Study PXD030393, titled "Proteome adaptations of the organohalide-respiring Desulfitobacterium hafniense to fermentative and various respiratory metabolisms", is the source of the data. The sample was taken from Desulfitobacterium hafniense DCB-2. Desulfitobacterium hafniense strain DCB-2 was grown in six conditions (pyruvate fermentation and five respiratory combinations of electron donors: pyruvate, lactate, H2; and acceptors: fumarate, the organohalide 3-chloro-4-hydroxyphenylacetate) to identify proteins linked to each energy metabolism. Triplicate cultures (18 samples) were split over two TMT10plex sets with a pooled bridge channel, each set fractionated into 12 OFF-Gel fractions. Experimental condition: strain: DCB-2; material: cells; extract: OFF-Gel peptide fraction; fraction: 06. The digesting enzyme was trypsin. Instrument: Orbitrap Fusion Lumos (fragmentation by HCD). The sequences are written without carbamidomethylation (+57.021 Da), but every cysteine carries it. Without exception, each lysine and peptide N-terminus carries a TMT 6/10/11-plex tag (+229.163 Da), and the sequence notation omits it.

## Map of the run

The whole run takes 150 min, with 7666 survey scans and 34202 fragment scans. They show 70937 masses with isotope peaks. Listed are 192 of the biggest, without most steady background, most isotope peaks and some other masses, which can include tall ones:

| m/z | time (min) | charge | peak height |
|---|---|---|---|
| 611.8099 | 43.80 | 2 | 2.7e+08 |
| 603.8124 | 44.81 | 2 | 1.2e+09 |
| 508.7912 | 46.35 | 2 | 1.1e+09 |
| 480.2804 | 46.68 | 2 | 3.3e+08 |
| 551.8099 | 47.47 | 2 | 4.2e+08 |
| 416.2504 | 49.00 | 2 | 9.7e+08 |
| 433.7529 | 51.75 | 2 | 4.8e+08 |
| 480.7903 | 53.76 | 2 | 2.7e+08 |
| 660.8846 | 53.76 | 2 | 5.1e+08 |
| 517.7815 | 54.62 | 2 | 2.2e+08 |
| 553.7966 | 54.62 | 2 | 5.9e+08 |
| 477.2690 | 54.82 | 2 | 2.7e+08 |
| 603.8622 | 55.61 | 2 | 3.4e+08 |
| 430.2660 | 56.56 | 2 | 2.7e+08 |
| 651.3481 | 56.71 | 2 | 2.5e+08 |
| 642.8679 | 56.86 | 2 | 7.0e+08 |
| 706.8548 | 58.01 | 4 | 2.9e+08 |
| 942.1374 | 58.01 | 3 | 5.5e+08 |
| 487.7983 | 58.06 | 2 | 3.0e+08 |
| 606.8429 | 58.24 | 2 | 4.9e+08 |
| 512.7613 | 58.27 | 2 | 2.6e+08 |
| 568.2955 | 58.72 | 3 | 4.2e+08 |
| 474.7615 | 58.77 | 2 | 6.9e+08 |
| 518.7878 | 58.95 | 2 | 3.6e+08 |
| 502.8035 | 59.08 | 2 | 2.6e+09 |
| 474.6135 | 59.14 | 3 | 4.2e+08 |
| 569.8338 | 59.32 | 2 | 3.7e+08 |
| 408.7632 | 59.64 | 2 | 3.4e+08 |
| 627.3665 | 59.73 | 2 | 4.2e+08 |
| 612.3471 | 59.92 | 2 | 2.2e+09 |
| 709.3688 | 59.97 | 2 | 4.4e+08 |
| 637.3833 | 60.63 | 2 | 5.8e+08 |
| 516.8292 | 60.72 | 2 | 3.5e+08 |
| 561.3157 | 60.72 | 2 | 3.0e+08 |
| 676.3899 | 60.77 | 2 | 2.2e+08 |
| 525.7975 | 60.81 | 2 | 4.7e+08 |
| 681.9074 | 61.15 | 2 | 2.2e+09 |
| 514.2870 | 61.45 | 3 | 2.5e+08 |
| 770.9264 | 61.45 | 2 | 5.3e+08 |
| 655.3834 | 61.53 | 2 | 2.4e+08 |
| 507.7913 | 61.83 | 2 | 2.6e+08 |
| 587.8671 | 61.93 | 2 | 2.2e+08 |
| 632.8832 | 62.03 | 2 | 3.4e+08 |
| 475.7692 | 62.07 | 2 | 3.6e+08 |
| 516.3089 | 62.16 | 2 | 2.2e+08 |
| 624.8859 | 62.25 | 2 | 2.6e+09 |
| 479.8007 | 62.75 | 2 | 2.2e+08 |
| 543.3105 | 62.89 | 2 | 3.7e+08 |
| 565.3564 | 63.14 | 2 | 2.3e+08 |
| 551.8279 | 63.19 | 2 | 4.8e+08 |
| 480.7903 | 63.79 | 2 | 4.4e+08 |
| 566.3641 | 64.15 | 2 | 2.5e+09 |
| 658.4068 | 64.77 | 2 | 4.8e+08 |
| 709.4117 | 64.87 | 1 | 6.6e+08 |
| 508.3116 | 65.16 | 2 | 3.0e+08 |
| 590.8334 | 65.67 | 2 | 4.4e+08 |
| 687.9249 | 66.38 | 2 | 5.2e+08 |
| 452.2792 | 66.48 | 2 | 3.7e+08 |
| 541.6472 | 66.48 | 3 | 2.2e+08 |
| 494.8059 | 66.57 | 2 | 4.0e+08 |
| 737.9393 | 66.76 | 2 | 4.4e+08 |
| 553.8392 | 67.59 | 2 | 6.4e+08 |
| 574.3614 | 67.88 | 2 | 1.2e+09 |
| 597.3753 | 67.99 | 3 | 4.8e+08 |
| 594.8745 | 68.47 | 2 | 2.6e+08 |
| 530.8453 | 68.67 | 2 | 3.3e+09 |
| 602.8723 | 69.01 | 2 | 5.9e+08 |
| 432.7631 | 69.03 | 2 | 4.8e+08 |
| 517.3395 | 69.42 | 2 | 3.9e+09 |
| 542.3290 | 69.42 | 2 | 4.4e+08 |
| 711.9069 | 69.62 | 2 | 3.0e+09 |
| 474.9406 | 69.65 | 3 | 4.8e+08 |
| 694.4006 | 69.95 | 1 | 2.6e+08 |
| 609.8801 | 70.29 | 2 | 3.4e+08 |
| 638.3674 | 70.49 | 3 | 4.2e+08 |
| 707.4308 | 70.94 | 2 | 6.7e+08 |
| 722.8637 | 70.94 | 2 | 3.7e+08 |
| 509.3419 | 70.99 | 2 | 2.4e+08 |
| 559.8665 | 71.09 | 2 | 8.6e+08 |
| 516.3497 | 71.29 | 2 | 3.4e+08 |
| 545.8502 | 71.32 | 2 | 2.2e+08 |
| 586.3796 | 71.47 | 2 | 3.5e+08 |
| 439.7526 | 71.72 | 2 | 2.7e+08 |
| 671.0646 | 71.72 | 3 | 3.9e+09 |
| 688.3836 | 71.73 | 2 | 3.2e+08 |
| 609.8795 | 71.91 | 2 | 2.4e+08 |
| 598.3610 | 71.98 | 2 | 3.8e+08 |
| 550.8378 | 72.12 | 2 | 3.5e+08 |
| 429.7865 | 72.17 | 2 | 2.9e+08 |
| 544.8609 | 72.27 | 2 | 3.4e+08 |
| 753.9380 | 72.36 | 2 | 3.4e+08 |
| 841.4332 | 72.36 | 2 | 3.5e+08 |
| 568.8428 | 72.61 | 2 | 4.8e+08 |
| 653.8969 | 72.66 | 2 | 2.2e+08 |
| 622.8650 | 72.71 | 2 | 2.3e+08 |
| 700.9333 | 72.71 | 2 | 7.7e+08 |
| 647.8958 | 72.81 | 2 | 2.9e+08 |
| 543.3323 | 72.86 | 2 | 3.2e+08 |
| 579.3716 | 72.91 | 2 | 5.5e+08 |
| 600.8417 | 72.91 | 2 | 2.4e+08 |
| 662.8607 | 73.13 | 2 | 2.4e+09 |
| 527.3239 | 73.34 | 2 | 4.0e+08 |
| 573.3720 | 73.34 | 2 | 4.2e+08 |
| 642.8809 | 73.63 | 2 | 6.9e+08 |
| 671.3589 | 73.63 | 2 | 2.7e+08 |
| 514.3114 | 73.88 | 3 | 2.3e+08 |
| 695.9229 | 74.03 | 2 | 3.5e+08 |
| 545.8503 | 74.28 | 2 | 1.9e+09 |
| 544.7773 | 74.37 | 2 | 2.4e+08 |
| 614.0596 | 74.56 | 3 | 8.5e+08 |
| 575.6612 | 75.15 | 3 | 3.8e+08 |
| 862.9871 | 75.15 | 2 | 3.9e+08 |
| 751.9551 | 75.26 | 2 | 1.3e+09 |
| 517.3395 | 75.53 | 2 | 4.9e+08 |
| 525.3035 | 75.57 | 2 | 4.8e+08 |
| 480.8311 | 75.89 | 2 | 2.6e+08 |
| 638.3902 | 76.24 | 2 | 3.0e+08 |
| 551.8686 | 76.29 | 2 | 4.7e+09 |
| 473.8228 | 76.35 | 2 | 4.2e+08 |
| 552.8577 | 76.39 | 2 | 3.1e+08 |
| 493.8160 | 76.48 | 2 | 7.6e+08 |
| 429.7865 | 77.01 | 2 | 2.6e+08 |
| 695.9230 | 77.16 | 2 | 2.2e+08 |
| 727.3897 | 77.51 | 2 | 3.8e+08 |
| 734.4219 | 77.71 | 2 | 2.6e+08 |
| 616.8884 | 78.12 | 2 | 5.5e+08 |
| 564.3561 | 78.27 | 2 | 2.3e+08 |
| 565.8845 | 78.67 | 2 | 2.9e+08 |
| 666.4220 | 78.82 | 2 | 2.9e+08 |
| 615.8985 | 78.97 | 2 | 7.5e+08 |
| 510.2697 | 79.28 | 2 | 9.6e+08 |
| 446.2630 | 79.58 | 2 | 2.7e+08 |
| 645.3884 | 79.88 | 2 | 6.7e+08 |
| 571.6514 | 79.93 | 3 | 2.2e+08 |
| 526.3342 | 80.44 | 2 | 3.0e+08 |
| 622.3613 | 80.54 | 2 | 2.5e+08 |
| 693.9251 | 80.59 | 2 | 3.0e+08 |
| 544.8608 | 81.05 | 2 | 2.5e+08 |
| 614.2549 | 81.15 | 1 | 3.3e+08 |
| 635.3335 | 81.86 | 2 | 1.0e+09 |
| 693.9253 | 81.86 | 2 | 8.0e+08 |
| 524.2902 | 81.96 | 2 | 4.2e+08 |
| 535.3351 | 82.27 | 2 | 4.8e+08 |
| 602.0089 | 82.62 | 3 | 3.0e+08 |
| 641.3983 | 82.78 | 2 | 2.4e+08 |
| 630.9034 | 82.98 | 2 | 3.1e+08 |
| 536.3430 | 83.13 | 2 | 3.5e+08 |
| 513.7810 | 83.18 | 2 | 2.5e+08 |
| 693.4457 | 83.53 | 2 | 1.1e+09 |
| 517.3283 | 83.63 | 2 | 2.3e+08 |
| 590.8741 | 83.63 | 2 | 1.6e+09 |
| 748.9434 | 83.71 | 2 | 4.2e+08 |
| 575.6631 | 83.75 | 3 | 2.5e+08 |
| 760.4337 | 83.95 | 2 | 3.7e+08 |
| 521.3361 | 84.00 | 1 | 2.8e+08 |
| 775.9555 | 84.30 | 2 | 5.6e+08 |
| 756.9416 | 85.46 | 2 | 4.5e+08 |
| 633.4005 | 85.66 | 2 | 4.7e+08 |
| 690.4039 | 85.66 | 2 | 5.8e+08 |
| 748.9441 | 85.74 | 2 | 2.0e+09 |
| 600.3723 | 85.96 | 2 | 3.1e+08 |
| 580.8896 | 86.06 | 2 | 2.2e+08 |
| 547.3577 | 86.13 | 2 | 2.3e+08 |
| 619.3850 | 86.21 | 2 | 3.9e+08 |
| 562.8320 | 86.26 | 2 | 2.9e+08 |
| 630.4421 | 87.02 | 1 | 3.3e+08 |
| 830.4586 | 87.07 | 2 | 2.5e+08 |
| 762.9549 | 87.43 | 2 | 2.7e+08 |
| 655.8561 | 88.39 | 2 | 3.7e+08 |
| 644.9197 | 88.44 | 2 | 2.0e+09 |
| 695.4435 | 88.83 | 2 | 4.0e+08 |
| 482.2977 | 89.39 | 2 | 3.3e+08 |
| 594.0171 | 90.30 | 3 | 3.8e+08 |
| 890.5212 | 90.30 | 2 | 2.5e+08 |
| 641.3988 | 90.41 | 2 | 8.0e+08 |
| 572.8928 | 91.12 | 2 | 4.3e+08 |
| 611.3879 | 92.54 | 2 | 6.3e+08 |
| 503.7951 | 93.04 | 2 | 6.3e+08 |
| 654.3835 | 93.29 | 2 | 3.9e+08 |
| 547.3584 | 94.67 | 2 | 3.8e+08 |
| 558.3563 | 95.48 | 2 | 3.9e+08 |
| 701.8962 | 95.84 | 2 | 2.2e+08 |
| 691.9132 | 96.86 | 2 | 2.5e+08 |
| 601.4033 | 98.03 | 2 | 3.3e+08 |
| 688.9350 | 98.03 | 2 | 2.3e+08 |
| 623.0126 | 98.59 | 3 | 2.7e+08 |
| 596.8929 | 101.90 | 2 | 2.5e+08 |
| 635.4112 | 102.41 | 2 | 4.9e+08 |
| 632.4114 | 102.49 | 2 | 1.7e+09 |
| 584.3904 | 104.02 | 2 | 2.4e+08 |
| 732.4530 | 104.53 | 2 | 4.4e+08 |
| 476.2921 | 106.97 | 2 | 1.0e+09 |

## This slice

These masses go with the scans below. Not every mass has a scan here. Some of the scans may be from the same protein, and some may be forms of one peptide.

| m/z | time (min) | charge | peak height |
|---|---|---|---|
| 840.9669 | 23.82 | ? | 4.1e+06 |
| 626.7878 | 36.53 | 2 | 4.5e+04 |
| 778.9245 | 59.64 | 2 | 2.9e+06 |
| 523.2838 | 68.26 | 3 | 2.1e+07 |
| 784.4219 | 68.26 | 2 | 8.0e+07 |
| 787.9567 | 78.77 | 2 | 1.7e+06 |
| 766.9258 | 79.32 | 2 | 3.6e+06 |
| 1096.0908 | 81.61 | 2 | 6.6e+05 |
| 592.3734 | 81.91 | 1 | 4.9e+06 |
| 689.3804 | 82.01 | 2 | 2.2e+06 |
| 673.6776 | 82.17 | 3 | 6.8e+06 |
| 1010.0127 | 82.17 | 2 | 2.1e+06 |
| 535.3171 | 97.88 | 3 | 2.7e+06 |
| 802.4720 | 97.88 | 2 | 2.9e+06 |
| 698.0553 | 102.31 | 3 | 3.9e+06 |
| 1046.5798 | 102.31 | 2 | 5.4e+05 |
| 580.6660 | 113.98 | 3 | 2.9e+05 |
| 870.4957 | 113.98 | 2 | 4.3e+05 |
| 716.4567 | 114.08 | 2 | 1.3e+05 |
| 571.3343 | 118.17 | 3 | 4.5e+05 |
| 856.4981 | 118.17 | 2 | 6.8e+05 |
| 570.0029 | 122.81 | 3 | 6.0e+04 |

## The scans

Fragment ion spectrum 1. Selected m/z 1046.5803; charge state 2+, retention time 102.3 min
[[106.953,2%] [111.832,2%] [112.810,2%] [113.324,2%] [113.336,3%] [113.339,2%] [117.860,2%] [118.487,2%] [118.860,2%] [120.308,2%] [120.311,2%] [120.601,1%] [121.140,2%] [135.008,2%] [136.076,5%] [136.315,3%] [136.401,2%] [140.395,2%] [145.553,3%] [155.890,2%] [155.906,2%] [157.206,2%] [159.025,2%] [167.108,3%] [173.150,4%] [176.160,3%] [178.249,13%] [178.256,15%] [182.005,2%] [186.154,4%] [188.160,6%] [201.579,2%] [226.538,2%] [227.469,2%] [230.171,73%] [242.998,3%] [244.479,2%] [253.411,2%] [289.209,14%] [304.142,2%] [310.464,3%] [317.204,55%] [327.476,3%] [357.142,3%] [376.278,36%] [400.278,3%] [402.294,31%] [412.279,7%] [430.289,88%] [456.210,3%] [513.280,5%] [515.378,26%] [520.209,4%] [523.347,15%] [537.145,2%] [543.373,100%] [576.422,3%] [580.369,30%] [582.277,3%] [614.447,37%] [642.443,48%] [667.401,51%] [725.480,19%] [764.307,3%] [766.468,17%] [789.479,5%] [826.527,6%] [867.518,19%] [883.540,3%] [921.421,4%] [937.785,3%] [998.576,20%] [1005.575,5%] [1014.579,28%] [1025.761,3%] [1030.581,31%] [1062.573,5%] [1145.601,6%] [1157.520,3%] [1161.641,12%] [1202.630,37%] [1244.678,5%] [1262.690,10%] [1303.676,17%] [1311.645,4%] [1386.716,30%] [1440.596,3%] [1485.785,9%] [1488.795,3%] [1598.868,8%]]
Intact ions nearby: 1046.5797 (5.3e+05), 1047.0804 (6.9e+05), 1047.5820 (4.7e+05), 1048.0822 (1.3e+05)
Best match: SLLVM(ox)TGDYTVSGFK 0.99
Peak labels: {"y1": 376.278, "y2": 523.347, "y3": 580.369, "y4": 667.401, "y5": 766.468, "y6": 867.518, "y7": 1030.581, "y8": 1145.601, "y9": 1202.630, "y10": 1303.676, "b1": 317.204, "b2": 430.289, "b3": 543.373, "b4": 642.443, "b5": 789.479, "b8": 1062.573, "y11-CH4SO": 1386.716, "y12-CH4SO": 1485.785, "y13-CH4SO": 1598.868, "b2-H2O": 412.279, "b5-CH4SO": 725.480, "b6-CH4SO": 826.527, "b8-CH4SO": 998.576, "b9-CH4SO": 1161.641, "b10-CH4SO": 1262.690, "a1": 289.209, "a2": 402.294, "a3": 515.378, "a4": 614.447, "parent-CH4SO²⁺": 1014.579, "Imm-Y": 136.076, "intact tag": 230.171}

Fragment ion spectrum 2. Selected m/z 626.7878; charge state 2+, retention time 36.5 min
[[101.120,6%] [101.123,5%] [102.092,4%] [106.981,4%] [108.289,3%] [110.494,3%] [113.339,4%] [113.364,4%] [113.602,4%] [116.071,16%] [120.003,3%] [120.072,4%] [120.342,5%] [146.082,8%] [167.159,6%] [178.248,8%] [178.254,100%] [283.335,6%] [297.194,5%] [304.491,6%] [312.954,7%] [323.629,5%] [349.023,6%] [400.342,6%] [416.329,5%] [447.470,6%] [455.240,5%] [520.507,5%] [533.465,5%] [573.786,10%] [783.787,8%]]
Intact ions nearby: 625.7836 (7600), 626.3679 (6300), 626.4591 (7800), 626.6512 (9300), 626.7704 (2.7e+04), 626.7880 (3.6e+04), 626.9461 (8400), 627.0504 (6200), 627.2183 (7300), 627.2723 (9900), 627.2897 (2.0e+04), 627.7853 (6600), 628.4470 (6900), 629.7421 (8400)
Best match: no peptide assigned

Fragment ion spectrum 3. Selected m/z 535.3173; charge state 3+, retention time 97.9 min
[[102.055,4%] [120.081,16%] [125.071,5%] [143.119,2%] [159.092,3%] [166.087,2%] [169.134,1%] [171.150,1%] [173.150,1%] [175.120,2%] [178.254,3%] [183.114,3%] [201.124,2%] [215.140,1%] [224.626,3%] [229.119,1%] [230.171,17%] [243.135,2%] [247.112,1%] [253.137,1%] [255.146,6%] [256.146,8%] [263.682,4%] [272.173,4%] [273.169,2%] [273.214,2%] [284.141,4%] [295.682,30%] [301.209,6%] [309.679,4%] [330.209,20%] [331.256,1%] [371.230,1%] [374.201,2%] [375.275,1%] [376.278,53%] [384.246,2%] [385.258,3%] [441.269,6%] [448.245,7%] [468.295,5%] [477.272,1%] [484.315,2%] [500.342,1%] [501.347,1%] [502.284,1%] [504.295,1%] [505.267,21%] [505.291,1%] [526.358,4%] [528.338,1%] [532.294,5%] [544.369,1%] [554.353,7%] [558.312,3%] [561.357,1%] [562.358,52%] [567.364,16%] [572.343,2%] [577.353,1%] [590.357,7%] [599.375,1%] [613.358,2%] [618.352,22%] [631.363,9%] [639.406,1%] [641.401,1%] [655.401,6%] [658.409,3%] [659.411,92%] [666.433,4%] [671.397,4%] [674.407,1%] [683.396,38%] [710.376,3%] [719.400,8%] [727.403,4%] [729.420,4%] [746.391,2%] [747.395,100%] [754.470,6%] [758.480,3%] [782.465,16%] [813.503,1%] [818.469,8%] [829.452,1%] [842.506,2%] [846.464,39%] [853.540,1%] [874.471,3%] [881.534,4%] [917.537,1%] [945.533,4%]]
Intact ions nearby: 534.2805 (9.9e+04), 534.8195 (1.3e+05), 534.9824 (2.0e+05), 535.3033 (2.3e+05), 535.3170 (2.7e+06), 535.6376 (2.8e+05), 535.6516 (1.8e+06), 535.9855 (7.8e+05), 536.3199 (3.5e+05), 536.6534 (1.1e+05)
Best match: AM(ox)GIEVVPWK 0.99
Peak labels: {"y1": 376.278, "y2": 562.358, "y3": 659.411, "y3²⁺": 330.209, "y4": 758.480, "b1": 301.209, "b2": 448.245, "b3": 505.267, "b4": 618.352, "b5": 747.395, "b6": 846.464, "b7": 945.533, "y2-NH3²⁺": 273.169, "y3-H2O": 641.401, "y4-NH3²⁺": 371.230, "b2-CH4SO": 384.246, "b3-CH4SO": 441.269, "b4-CH4SO": 554.353, "b5-CH4SO": 683.396, "b6-CH4SO": 782.465, "b7-CH4SO": 881.534, "a1": 273.214, "a3": 477.272, "a4": 590.357, "a5": 719.400, "a6": 818.469, "a7": 917.537, "EV-CO internal": 201.124, "IE-CO internal": 215.140, "EV internal": 229.119, "IE internal": 243.135, "PW-CO internal": 256.146, "PW internal": 284.141, "Imm-E": 102.055, "Imm-W": 159.092, "intact tag": 230.171}

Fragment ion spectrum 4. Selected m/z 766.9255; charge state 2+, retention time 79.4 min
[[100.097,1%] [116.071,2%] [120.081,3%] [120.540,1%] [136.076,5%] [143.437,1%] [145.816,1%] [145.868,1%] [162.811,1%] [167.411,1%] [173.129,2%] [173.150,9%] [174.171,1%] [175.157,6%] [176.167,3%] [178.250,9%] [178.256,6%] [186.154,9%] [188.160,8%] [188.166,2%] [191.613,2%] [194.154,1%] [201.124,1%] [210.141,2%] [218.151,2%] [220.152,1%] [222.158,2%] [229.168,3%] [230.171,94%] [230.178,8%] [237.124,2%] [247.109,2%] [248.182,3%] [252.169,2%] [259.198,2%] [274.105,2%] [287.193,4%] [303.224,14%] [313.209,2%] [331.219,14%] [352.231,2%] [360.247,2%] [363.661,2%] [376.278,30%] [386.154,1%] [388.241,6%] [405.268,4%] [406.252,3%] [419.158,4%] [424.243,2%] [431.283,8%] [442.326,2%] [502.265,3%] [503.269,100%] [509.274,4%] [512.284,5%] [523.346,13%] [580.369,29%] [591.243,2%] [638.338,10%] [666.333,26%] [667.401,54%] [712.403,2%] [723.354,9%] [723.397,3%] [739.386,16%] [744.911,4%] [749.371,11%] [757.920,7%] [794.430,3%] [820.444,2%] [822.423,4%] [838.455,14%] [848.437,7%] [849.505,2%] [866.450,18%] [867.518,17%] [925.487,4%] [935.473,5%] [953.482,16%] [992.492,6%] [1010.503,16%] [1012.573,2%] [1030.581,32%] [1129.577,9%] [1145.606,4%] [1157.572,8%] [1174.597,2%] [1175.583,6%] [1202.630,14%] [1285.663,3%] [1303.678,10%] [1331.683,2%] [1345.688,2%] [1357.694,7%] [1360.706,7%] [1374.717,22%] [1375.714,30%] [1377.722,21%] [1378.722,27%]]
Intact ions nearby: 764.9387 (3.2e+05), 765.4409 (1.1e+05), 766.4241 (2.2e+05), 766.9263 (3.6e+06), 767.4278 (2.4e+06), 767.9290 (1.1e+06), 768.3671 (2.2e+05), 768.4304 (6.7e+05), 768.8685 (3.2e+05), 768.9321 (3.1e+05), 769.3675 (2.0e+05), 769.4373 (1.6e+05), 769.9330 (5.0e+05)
Compared with scan 1, the neutral mass is about 559.31 Da lighter. Recurring here: that scan's y1, y2, y3, y4, y6, y7, y8 and y9. Shifted by that mass: that scan's b8 to 503.269 (b3 here).
Best match: TGDYTVSGFK 0.99
Peak labels: {"y1": 376.278, "y2": 523.346, "y3": 580.369, "y4": 667.401, "y6": 867.518, "y7": 1030.581, "y8": 1145.606, "y9": 1202.630, "b1": 331.219, "b2": 388.241, "b3": 503.269, "b4": 666.333, "b6": 866.450, "b7": 953.482, "b8": 1010.503, "b9": 1157.572, "y6-H2O": 849.505, "y7-H2O": 1012.573, "b5-H2O": 749.371, "b6-H2O": 848.437, "b7-H2O": 935.473, "b8-H2O": 992.492, "a1": 303.224, "a2": 360.247, "a4": 638.338, "a6": 838.455, "a7": 925.487, "a9": 1129.577, "parent-H2O²⁺": 757.920, "TV-CO internal": 173.129, "TV internal": 201.124, "Imm-F": 120.081, "Imm-Y": 136.076, "intact tag": 230.171}

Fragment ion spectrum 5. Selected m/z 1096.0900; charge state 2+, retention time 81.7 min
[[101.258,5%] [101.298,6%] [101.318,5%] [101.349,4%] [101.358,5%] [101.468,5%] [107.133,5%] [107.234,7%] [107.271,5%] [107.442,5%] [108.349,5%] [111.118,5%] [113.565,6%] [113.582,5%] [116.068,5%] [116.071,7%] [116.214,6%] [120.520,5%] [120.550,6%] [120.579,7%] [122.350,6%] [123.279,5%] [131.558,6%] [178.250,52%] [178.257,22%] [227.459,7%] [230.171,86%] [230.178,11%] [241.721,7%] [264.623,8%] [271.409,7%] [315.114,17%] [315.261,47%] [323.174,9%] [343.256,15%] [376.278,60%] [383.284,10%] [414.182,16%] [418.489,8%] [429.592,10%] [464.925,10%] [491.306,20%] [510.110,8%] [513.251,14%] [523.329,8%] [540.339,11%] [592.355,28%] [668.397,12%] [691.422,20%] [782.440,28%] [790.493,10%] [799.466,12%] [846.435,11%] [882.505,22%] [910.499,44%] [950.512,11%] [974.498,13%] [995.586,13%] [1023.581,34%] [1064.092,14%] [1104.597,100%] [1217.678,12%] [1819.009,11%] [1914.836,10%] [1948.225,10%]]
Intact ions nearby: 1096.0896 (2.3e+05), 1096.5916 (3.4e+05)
Best match: IM(ox)NQNQLPGCVVTDK 0.99
Peak labels: {"y1": 376.278, "y2": 491.306, "y3": 592.355, "y4": 691.422, "y5": 790.493, "y6": 950.512, "y8": 1104.597, "y9": 1217.678, "b1": 343.256, "b5": 846.435, "b6": 974.498, "b3-CH4SO": 540.339, "b4-CH4SO": 668.397, "b5-CH4SO": 782.440, "b6-CH4SO": 910.499, "b7-CH4SO": 1023.581, "a1": 315.261, "parent-CH4SO²⁺": 1064.092, "PGC internal": 315.114, "PGCV internal": 414.182, "PGCVV internal": 513.251, "intact tag": 230.171}

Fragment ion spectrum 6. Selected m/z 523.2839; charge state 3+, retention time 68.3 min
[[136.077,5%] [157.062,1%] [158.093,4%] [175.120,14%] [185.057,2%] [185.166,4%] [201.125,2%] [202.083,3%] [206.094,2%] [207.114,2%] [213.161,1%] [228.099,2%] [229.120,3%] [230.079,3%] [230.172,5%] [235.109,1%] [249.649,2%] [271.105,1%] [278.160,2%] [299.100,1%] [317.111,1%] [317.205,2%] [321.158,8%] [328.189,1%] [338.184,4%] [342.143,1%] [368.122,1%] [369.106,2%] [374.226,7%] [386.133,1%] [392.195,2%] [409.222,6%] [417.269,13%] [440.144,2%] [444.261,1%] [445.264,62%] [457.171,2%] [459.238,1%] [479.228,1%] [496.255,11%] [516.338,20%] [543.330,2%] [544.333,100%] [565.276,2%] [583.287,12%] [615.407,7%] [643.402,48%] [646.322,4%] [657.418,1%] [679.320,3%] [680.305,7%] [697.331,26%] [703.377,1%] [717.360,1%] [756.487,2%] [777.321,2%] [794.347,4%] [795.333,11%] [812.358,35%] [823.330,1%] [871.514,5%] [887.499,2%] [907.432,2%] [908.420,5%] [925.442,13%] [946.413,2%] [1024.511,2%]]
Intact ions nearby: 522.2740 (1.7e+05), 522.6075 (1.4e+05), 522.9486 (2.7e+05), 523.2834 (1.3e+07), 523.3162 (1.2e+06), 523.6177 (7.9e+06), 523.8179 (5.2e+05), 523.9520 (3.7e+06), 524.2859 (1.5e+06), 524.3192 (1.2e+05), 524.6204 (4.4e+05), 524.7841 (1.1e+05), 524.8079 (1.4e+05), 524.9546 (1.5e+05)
Best match: SGAVVIDNSSAYR 0.99
Peak labels: {"y1": 175.120, "y2": 338.184, "y3": 409.222, "y4": 496.255, "y5": 583.287, "y6": 697.331, "y7": 812.358, "y8": 925.442, "y9": 1024.511, "b1": 317.205, "b2": 374.226, "b3": 445.264, "b4": 544.333, "b5": 643.402, "b6": 756.487, "b7": 871.514, "y1-NH3": 158.093, "y2-NH3": 321.158, "y3-NH3": 392.195, "y4-NH3": 479.228, "y5-H2O": 565.276, "y6-H2O": 679.320, "y6-NH3": 680.305, "y7-H2O": 794.347, "y7-NH3": 795.333, "y8-H2O": 907.432, "y8-NH3": 908.420, "a3": 417.269, "a4": 516.338, "a5": 615.407, "VI-CO internal": 185.166, "ID-CO internal": 201.125, "NS internal": 202.083, "AY-CO internal": 207.114, "VI internal": 213.161, "ID internal": 229.120, "DN internal": 230.079, "AY internal": 235.109, "DNS-H2O internal": 299.100, "DNS internal": 317.111, "VID internal": 328.189, "Imm-Y": 136.077, "intact tag": 230.172}

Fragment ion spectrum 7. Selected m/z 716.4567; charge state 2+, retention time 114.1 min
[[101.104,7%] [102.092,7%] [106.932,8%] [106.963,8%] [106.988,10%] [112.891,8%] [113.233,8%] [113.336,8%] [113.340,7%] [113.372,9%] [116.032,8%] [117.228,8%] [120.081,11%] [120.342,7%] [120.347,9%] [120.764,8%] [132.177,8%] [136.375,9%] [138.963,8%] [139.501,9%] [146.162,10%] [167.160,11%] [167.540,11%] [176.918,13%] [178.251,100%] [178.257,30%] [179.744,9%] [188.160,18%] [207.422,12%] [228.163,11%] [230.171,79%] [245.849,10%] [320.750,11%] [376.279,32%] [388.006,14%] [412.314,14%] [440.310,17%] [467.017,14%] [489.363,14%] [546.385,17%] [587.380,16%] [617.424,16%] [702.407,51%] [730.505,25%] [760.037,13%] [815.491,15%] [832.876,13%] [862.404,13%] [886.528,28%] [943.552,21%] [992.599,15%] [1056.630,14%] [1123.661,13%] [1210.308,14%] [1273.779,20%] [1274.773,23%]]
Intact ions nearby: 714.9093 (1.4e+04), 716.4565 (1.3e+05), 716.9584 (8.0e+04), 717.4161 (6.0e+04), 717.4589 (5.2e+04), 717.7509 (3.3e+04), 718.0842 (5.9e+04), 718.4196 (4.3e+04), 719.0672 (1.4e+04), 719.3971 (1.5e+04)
Best match: PIFDLAGIK 0.99
Peak labels: {"y1": 376.279, "y2": 489.363, "y3": 546.385, "y4": 617.424, "y5": 730.505, "y7": 992.599, "b2": 440.310, "b3": 587.380, "b4": 702.407, "b5": 815.491, "b6": 886.528, "b7": 943.552, "b8": 1056.630, "a2": 412.314, "Imm-F": 120.081, "intact tag": 230.171}

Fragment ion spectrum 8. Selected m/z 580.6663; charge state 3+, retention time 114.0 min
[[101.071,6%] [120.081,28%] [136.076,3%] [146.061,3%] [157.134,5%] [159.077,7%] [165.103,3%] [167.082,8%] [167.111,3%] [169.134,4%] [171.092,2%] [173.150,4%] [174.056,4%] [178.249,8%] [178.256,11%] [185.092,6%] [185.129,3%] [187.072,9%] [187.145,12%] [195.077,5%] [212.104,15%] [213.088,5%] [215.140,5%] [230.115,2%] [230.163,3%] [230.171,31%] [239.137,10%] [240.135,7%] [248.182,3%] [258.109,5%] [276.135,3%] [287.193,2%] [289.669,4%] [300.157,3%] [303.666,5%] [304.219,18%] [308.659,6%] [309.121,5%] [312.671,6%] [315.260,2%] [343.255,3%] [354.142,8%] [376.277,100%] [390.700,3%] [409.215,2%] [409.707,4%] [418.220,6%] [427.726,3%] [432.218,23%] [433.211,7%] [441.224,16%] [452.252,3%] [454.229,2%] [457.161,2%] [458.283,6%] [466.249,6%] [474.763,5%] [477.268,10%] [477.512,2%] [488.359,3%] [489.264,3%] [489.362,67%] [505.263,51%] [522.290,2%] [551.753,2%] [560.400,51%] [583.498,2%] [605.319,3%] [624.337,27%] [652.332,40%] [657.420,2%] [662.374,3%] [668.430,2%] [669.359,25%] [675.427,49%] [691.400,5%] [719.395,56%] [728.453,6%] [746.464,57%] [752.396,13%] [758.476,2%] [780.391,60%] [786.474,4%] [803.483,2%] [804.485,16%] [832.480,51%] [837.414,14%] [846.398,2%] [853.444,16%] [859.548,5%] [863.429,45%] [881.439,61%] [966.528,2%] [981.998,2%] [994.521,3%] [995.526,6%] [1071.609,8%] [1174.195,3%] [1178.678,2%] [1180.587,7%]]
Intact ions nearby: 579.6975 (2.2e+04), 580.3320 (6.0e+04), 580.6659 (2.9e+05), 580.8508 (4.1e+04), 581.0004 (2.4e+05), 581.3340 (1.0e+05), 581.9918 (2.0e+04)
Best match: GW(diox)FQTIADALK 0.90
Peak labels: {"y1": 376.277, "y2": 489.362, "y3": 560.400, "y4": 675.427, "y5": 746.464, "y6": 859.548, "b1": 287.193, "b2": 505.263, "b3": 652.332, "b4": 780.391, "b5": 881.439, "b6": 994.521, "b8": 1180.587, "y4-H2O": 657.420, "y5-H2O": 728.453, "b5-H2O": 863.429, "a2": 477.268, "a3": 624.337, "a4": 752.396, "a5": 853.444, "a6": 966.528, "IA-CO internal": 157.134, "AD-CO internal": 159.077, "IA internal": 185.129, "AD internal": 187.072, "TI-CO internal": 187.145, "QT-H2O internal": 212.104, "TI internal": 215.140, "QT internal": 230.115, "ADA internal": 258.109, "FQ internal": 276.135, "IAD internal": 300.157, "Imm-Q": 101.071, "Imm-F": 120.081, "intact tag": 230.171}

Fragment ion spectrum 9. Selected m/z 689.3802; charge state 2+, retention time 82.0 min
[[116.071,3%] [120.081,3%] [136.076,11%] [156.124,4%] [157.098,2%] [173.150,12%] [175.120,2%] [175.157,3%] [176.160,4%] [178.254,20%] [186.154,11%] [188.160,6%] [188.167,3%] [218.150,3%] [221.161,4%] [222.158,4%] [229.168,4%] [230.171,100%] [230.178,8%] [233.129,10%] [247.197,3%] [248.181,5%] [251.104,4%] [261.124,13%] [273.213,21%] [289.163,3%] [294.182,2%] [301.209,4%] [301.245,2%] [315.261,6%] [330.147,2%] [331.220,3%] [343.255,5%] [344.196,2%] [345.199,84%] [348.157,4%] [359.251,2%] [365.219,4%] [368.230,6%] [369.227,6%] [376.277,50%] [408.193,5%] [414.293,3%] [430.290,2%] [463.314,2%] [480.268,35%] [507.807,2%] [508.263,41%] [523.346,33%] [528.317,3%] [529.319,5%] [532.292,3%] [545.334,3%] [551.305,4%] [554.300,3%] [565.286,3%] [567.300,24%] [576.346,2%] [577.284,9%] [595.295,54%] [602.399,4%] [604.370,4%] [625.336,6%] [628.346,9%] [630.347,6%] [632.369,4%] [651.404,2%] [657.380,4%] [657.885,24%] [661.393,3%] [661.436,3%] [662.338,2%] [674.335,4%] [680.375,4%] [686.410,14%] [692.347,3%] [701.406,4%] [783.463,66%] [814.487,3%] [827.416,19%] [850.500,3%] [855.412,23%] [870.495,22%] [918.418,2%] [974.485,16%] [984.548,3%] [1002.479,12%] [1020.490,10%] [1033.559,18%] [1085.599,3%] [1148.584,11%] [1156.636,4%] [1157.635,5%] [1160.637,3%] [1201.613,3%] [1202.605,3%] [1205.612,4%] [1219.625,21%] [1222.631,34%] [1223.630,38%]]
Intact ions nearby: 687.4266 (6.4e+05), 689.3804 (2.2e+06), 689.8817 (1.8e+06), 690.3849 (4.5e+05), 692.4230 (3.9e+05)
Best match: DYSPYFK 0.99
Peak labels: {"y1": 376.277, "y2": 523.346, "y3": 686.410, "y4": 783.463, "y5": 870.495, "y6": 1033.559, "b1": 345.199, "b2": 508.263, "b3": 595.295, "b4": 692.347, "b5": 855.412, "b6": 1002.479, "y1-NH3": 359.251, "b3-H2O": 577.284, "b4-H2O": 674.335, "a2": 480.268, "a3": 567.300, "a5": 827.416, "a6": 974.485, "parent-H2O²⁺": 680.375, "PY-CO internal": 233.129, "YS internal": 251.104, "PY internal": 261.124, "YSP-H2O internal": 330.147, "YSP internal": 348.157, "PYF internal": 408.193, "Imm-F": 120.081, "Imm-Y": 136.076, "intact tag": 230.171}

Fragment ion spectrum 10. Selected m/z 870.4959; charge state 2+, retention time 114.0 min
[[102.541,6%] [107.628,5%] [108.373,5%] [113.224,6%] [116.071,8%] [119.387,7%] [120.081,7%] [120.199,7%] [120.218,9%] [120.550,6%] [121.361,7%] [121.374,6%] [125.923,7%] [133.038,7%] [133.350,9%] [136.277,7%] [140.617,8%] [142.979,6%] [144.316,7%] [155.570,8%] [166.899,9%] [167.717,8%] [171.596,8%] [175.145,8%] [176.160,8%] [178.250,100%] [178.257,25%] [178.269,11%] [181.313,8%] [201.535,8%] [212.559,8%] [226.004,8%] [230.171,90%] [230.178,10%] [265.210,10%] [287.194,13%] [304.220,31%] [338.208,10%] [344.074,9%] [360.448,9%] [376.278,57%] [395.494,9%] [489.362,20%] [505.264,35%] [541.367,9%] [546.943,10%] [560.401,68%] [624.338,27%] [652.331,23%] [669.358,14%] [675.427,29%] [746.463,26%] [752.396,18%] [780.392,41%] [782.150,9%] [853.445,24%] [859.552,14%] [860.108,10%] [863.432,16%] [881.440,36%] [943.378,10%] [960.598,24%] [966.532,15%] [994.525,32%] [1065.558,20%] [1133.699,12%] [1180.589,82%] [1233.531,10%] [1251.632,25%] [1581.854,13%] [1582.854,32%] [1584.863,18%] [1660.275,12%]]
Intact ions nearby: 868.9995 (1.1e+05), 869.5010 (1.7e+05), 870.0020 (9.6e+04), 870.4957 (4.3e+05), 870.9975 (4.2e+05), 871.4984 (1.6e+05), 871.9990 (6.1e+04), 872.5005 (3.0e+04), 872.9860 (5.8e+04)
Same neutral mass as scan 8, in a different charge state and at about the same time. The peaks in common include scan 8's b6, b8, y1, y2, y3, y4, y5 and y6.
Best match: GW(diox)FQTIADALK 0.90
Peak labels: {"y1": 376.278, "y2": 489.362, "y3": 560.401, "y4": 675.427, "y5": 746.463, "y6": 859.552, "y7": 960.598, "b1": 287.194, "b2": 505.264, "b3": 652.331, "b4": 780.392, "b5": 881.440, "b6": 994.525, "b7": 1065.558, "b8": 1180.589, "b9": 1251.632, "b5-H2O": 863.432, "a3": 624.338, "a4": 752.396, "a5": 853.445, "a6": 966.532, "Imm-F": 120.081, "intact tag": 230.171}

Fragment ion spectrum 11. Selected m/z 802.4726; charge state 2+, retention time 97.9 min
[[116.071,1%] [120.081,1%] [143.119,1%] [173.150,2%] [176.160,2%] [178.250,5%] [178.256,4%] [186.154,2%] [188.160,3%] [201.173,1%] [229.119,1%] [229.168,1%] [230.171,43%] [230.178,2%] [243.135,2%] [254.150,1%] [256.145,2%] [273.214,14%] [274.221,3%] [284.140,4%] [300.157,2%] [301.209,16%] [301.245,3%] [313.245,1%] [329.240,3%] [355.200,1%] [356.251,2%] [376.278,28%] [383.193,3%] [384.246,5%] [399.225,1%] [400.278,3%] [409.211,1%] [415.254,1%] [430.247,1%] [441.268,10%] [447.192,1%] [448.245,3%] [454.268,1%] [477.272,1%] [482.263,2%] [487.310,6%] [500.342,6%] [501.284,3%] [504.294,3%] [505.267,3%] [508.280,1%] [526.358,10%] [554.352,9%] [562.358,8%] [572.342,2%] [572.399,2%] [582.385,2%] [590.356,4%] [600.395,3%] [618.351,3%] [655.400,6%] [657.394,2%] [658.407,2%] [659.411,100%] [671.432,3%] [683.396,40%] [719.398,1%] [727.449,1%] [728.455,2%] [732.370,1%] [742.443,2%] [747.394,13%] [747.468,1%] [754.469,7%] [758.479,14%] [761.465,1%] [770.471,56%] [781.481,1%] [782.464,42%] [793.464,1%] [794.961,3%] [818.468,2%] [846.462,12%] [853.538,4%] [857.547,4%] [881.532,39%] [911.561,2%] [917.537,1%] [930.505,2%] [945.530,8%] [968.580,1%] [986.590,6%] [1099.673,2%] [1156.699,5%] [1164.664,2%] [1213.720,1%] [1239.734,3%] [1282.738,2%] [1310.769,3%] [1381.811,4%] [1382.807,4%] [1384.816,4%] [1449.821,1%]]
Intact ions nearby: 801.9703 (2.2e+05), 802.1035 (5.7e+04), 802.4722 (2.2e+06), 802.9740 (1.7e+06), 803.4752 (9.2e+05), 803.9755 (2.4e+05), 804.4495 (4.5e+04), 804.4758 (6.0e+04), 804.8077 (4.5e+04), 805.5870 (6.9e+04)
Same neutral mass as scan 3, in a different charge state and at about the same time. The peaks in common include that scan's b4, b5, b6, b7, y1, y2, y3 and y4.
Best match: AM(ox)GIEVVPWK 0.99
Peak labels: {"y1": 376.278, "y2": 562.358, "y3": 659.411, "y4": 758.479, "y5": 857.547, "y6": 986.590, "y7": 1099.673, "y8": 1156.699, "b1": 301.209, "b2": 448.245, "b3": 505.267, "b4": 618.351, "b5": 747.394, "b6": 846.462, "b7": 945.530, "y6-H2O": 968.580, "y9-CH4SO": 1239.734, "b2-CH4SO": 384.246, "b3-CH4SO": 441.268, "b4-CH4SO": 554.352, "b5-CH4SO": 683.396, "b6-CH4SO": 782.464, "b7-CH4SO": 881.532, "b9-CH4SO": 1164.664, "a1": 273.214, "a3": 477.272, "a4": 590.356, "a5": 719.398, "a6": 818.468, "a7": 917.537, "parent-CH4SO²⁺": 770.471, "parent-H2O²⁺": 793.464, "GIE internal": 300.157, "GIEV internal": 399.225, "M(ox)GIE internal": 447.192, "intact tag": 230.171}

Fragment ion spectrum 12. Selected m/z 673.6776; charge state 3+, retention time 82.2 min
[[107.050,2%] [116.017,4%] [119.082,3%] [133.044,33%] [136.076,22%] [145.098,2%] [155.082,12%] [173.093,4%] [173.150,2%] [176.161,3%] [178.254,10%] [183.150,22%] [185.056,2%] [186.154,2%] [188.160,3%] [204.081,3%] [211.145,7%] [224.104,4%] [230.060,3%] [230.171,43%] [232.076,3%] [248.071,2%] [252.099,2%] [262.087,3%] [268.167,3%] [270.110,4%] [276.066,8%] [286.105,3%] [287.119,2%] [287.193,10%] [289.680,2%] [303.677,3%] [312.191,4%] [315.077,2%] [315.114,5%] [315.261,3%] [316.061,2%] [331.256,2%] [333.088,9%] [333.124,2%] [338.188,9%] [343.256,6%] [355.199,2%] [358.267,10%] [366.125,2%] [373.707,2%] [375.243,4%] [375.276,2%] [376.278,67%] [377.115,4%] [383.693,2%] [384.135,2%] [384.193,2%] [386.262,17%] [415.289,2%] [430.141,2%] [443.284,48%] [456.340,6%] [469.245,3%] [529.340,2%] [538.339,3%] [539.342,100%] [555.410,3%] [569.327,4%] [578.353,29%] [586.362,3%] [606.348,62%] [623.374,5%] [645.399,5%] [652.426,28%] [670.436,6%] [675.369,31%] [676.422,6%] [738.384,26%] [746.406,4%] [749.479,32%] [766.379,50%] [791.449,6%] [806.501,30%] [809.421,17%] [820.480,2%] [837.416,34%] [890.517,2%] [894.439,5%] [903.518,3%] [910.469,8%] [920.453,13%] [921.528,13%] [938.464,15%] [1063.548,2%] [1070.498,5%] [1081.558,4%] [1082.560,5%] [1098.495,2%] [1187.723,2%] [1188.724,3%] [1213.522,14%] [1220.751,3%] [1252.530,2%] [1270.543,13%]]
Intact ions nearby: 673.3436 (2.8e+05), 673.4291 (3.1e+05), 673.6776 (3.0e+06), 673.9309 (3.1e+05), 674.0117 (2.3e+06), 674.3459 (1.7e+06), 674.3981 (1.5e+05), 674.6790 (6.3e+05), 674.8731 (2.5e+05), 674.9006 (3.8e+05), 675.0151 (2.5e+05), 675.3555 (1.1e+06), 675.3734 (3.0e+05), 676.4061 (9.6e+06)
Best match: GVGYCATCDGPLYK 0.99
Peak labels: {"y1": 376.278, "y2": 539.342, "y3": 652.426, "y4": 749.479, "y4²⁺": 375.243, "y5": 806.501, "y6": 921.528, "y7": 1081.558, "b1": 287.193, "b2": 386.262, "b3": 443.284, "b4": 606.348, "b5": 766.379, "b6": 837.416, "b7": 938.464, "b8": 1098.495, "b9": 1213.522, "b10": 1270.543, "y6-H2O": 903.518, "y7-H2O": 1063.548, "b7-H2O": 920.453, "b10-H2O": 1252.530, "a2": 358.267, "a3": 415.289, "a4": 578.353, "a5": 738.384, "a6": 809.421, "a7": 910.469, "a8": 1070.498, "AT-CO internal": 145.098, "GP internal": 155.082, "AT internal": 173.093, "PL-CO internal": 183.150, "CA-CO internal": 204.081, "PL internal": 211.145, "CA internal": 232.076, "CD-CO internal": 248.071, "TC internal": 262.087, "GPL internal": 268.167, "DGP internal": 270.110, "CD internal": 276.066, "CAT-H2O internal": 315.114, "CDG internal": 333.088, "CAT internal": 333.124, "TCD internal": 377.115, "CDGP internal": 430.141, "Imm-C(cam)": 133.044, "Imm-Y": 136.076, "intact tag": 230.171, "y7+i": 1082.560}

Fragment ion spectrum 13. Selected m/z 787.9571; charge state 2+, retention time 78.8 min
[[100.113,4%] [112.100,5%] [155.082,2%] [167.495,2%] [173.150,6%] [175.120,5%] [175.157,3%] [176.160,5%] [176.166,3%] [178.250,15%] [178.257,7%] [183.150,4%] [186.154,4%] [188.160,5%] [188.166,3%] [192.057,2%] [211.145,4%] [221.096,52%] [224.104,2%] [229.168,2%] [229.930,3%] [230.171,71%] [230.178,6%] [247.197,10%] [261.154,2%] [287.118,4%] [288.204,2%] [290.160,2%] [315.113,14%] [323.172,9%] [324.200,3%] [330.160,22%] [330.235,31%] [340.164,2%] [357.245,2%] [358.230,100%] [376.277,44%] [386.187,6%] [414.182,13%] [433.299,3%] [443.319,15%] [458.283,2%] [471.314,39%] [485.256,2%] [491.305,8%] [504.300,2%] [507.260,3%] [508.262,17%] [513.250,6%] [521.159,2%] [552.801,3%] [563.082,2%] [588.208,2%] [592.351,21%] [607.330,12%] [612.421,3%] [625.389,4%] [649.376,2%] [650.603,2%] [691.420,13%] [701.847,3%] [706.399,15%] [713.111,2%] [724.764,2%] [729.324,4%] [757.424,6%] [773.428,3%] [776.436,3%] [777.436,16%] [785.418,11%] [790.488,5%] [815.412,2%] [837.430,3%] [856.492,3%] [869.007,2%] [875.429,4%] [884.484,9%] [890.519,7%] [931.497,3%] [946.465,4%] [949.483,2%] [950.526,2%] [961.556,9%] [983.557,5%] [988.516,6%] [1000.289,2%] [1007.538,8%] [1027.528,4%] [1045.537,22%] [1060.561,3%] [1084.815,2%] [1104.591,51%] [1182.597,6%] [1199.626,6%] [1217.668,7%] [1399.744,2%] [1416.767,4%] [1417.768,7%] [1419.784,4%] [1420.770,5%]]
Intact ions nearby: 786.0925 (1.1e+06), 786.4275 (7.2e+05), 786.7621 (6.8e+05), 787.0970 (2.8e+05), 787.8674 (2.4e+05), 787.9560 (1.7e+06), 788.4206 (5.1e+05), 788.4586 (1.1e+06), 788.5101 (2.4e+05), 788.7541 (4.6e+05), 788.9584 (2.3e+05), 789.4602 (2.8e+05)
Relative to scan 5, the neutral mass is about 616.27 Da lighter. Shared peaks include that scan's y1, y2, y3, y4, y5, y6, y8 and y9. Moved by the same mass: that scan's b6 to 358.230 (b1 here).
Best match: QLPGCVVTDK 0.99
Peak labels: {"y1": 376.277, "y2": 491.305, "y3": 592.351, "y4": 691.420, "y5": 790.488, "y6": 950.526, "y7": 1007.538, "y8": 1104.591, "y8²⁺": 552.801, "y9": 1217.668, "b1": 358.230, "b2": 471.314, "b4": 625.389, "b5": 785.418, "b6": 884.484, "b7": 983.557, "b9": 1199.626, "b9-NH3": 1182.597, "a1": 330.235, "a2": 443.319, "a5": 757.424, "a6": 856.492, "PG internal": 155.082, "LP-CO internal": 183.150, "LP internal": 211.145, "PGC internal": 315.113, "PGCV internal": 414.182, "PGCVV internal": 513.250, "intact tag": 230.171}

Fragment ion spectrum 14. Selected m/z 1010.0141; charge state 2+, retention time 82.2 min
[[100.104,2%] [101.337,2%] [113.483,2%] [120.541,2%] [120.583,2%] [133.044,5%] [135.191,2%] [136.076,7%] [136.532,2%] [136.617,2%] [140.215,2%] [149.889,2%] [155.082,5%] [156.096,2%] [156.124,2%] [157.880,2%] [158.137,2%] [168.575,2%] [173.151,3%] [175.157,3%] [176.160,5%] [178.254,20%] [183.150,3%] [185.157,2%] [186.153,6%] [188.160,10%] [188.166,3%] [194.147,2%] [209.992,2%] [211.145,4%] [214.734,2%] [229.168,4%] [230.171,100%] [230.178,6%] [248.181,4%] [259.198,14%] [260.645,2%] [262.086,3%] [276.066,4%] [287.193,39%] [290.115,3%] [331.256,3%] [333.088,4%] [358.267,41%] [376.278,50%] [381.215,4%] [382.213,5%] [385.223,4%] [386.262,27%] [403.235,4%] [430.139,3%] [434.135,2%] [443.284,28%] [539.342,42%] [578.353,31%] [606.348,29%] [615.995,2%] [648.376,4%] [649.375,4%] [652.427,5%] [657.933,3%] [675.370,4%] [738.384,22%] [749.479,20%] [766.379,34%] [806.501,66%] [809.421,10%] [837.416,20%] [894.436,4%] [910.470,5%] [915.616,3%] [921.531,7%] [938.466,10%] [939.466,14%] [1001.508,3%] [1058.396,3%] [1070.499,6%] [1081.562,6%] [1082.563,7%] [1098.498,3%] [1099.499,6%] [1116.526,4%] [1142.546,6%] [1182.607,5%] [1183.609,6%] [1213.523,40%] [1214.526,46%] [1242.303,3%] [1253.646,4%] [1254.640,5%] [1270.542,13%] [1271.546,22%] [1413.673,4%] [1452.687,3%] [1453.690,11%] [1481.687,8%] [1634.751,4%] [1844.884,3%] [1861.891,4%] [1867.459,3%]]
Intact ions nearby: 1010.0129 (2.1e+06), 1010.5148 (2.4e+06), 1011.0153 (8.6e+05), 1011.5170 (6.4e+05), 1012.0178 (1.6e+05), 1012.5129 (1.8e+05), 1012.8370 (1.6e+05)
The same neutral mass as scan 12, in a different charge state and at about the same time. Shared peaks include that scan's b10, y1, y2, y3, y4, y5, y6 and y7.
Best match: GVGYCATCDGPLYK 0.99
Peak labels: {"y1": 376.278, "y2": 539.342, "y3": 652.427, "y4": 749.479, "y5": 806.501, "y6": 921.531, "y7": 1081.562, "y8": 1182.607, "y9": 1253.646, "y10": 1413.673, "b1": 287.193, "b2": 386.262, "b3": 443.284, "b4": 606.348, "b5": 766.379, "b6": 837.416, "b7": 938.466, "b8": 1098.498, "b9": 1213.523, "b10": 1270.542, "a1": 259.198, "a2": 358.267, "a4": 578.353, "a5": 738.384, "a6": 809.421, "a7": 910.470, "a8": 1070.499, "parent-NH3²⁺": 1001.508, "GP internal": 155.082, "PL-CO internal": 183.150, "PL internal": 211.145, "TC internal": 262.086, "CD internal": 276.066, "CDG internal": 333.088, "CDGP internal": 430.139, "TCDG internal": 434.135, "Imm-C(cam)": 133.044, "Imm-Y": 136.076, "intact tag": 230.171, "y7+i": 1082.563, "y8+i": 1183.609, "b9+i": 1214.526, "y9+i": 1254.640}

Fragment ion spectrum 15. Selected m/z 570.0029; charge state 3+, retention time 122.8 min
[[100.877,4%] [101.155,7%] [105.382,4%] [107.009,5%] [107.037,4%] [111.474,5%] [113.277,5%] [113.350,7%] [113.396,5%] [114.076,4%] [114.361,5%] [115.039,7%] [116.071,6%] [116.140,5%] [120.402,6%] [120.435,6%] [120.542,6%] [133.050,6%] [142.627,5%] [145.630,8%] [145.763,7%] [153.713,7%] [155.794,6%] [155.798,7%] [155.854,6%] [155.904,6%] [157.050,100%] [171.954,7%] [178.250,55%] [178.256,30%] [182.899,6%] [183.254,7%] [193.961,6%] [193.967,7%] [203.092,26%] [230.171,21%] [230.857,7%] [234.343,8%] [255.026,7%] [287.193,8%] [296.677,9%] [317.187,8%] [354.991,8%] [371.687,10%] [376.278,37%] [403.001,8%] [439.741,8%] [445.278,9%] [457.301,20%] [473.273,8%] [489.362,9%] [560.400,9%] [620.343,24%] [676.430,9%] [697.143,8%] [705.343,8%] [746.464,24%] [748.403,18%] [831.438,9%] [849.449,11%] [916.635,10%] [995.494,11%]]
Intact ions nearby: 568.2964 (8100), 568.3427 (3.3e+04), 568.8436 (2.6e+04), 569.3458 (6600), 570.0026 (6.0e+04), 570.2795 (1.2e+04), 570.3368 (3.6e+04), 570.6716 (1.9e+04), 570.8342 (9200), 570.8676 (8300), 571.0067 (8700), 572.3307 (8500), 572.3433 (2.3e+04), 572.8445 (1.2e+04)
Against scan 8, this peptide measures about 31.99 Da lighter. Recurring here: that scan's b1, y1, y2, y3 and y5. Shifted by that mass: scan 8's b2 to 473.273, b3 to 620.343, b4 to 748.403, b5 to 849.449.
Best match: GWFQTIADALK 0.99
Peak labels: {"y1": 376.278, "y2": 489.362, "y3": 560.400, "y5": 746.464, "b1": 287.193, "b2": 473.273, "b3": 620.343, "b4": 748.403, "b5": 849.449, "b5-H2O": 831.438, "a2": 445.278, "intact tag": 230.171}

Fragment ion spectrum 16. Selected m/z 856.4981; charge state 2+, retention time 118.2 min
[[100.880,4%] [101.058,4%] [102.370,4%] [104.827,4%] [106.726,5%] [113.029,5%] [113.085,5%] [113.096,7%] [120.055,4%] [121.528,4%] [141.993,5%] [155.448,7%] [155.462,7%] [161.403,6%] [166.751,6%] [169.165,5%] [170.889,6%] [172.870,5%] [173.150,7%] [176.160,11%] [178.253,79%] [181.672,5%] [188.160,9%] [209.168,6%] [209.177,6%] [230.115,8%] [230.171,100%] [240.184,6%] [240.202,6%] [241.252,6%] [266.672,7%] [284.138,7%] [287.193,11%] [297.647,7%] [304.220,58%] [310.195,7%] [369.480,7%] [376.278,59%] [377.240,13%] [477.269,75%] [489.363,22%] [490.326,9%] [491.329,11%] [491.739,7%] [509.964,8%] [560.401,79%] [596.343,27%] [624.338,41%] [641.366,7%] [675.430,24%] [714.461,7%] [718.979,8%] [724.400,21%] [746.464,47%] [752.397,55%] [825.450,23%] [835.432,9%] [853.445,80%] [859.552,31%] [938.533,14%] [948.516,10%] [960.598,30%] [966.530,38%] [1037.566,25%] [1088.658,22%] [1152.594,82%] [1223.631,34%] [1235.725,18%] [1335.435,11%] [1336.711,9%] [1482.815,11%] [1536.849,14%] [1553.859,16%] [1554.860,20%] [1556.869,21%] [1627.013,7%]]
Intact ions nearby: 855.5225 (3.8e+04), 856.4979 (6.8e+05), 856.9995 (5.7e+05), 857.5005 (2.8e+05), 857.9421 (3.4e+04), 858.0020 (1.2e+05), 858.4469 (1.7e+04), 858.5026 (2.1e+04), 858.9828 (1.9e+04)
Relative to scan 15, the neutral mass is about 3.99 Da heavier. Recurring here: that scan's b1, y1, y2, y3 and y5. Shifted by that mass: that scan's b2 to 477.269, b3 to 624.338, b4 to 752.397, b5 to 853.445.
Best match: GW(kyn)FQTIADALK 0.90
Peak labels: {"y1": 376.278, "y2": 489.363, "y3": 560.401, "y4": 675.430, "y5": 746.464, "y6": 859.552, "y7": 960.598, "y8": 1088.658, "y9": 1235.725, "b1": 287.193, "b2": 477.269, "b3": 624.338, "b4": 752.397, "b5": 853.445, "b6": 966.530, "b7": 1037.566, "b8": 1152.594, "b9": 1223.631, "b10": 1336.711, "b5-H2O": 835.432, "b6-H2O": 948.516, "a3": 596.343, "a4": 724.400, "a5": 825.450, "a6": 938.533, "QT internal": 230.115, "intact tag": 230.171}

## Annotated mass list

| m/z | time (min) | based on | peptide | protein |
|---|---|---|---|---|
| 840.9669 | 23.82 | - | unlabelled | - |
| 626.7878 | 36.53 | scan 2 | unlabelled | - |
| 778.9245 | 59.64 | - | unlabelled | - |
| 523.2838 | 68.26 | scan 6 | SGAVVIDNSSAYR | asd |
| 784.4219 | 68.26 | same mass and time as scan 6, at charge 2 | SGAVVIDNSSAYR | asd |
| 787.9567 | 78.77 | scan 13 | QLPGCVVTDK | Methylenetetrahydrofolate reductase (B8FY41) |
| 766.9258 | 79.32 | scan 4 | TGDYTVSGFK | Methylenetetrahydrofolate reductase (B8FY41) |
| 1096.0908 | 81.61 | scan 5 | IM(ox)NQNQLPGCVVTDK | Methylenetetrahydrofolate reductase (B8FY41) |
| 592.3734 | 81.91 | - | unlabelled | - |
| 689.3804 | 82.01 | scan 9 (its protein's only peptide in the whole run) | DYSPYFK | KRT14 of Homo sapiens (or a close relative), a contaminant (rests on one peptide) |
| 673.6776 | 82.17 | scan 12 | GVGYCATCDGPLYK | Thioredoxin-disulfide reductase (B8FU89) |
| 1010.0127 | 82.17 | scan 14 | GVGYCATCDGPLYK | Thioredoxin-disulfide reductase (B8FU89) |
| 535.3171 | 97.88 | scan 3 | AM(ox)GIEVVPWK | Thioredoxin-disulfide reductase (B8FU89) |
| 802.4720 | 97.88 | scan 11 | AM(ox)GIEVVPWK | Thioredoxin-disulfide reductase (B8FU89) |
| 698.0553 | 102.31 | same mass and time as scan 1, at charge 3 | SLLVM(ox)TGDYTVSGFK | Methylenetetrahydrofolate reductase (B8FY41) |
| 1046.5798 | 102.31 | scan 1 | SLLVM(ox)TGDYTVSGFK | Methylenetetrahydrofolate reductase (B8FY41) |
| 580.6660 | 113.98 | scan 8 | GW(diox)FQTIADALK | nuoH |
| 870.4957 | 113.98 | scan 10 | GW(diox)FQTIADALK | nuoH |
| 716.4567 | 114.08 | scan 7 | PIFDLAGIK | asd |
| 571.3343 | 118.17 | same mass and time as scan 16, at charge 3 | GW(kyn)FQTIADALK | nuoH |
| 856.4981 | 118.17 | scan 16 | GW(kyn)FQTIADALK | nuoH |
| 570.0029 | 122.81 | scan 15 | GWFQTIADALK | nuoH |

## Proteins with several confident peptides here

- Scans 1, 4, 5 and 13: 4 peptides of Methylenetetrahydrofolate reductase (Dhaf_0077, B8FY41). These scans cover residues 107-121 and 237-251 of its 523 residues.
- Scans 3, 11, 12 and 14: 2 peptides of Thioredoxin-disulfide reductase (Dhaf_2475, B8FU89). These scans cover residues 78-87 and 133-146 of its 293 residues.
- Scans 6 and 7: 2 peptides of Aspartate-semialdehyde dehydrogenase (asd, B8FQZ0). These scans cover residues 85-97 and 137-145 of its 329 residues.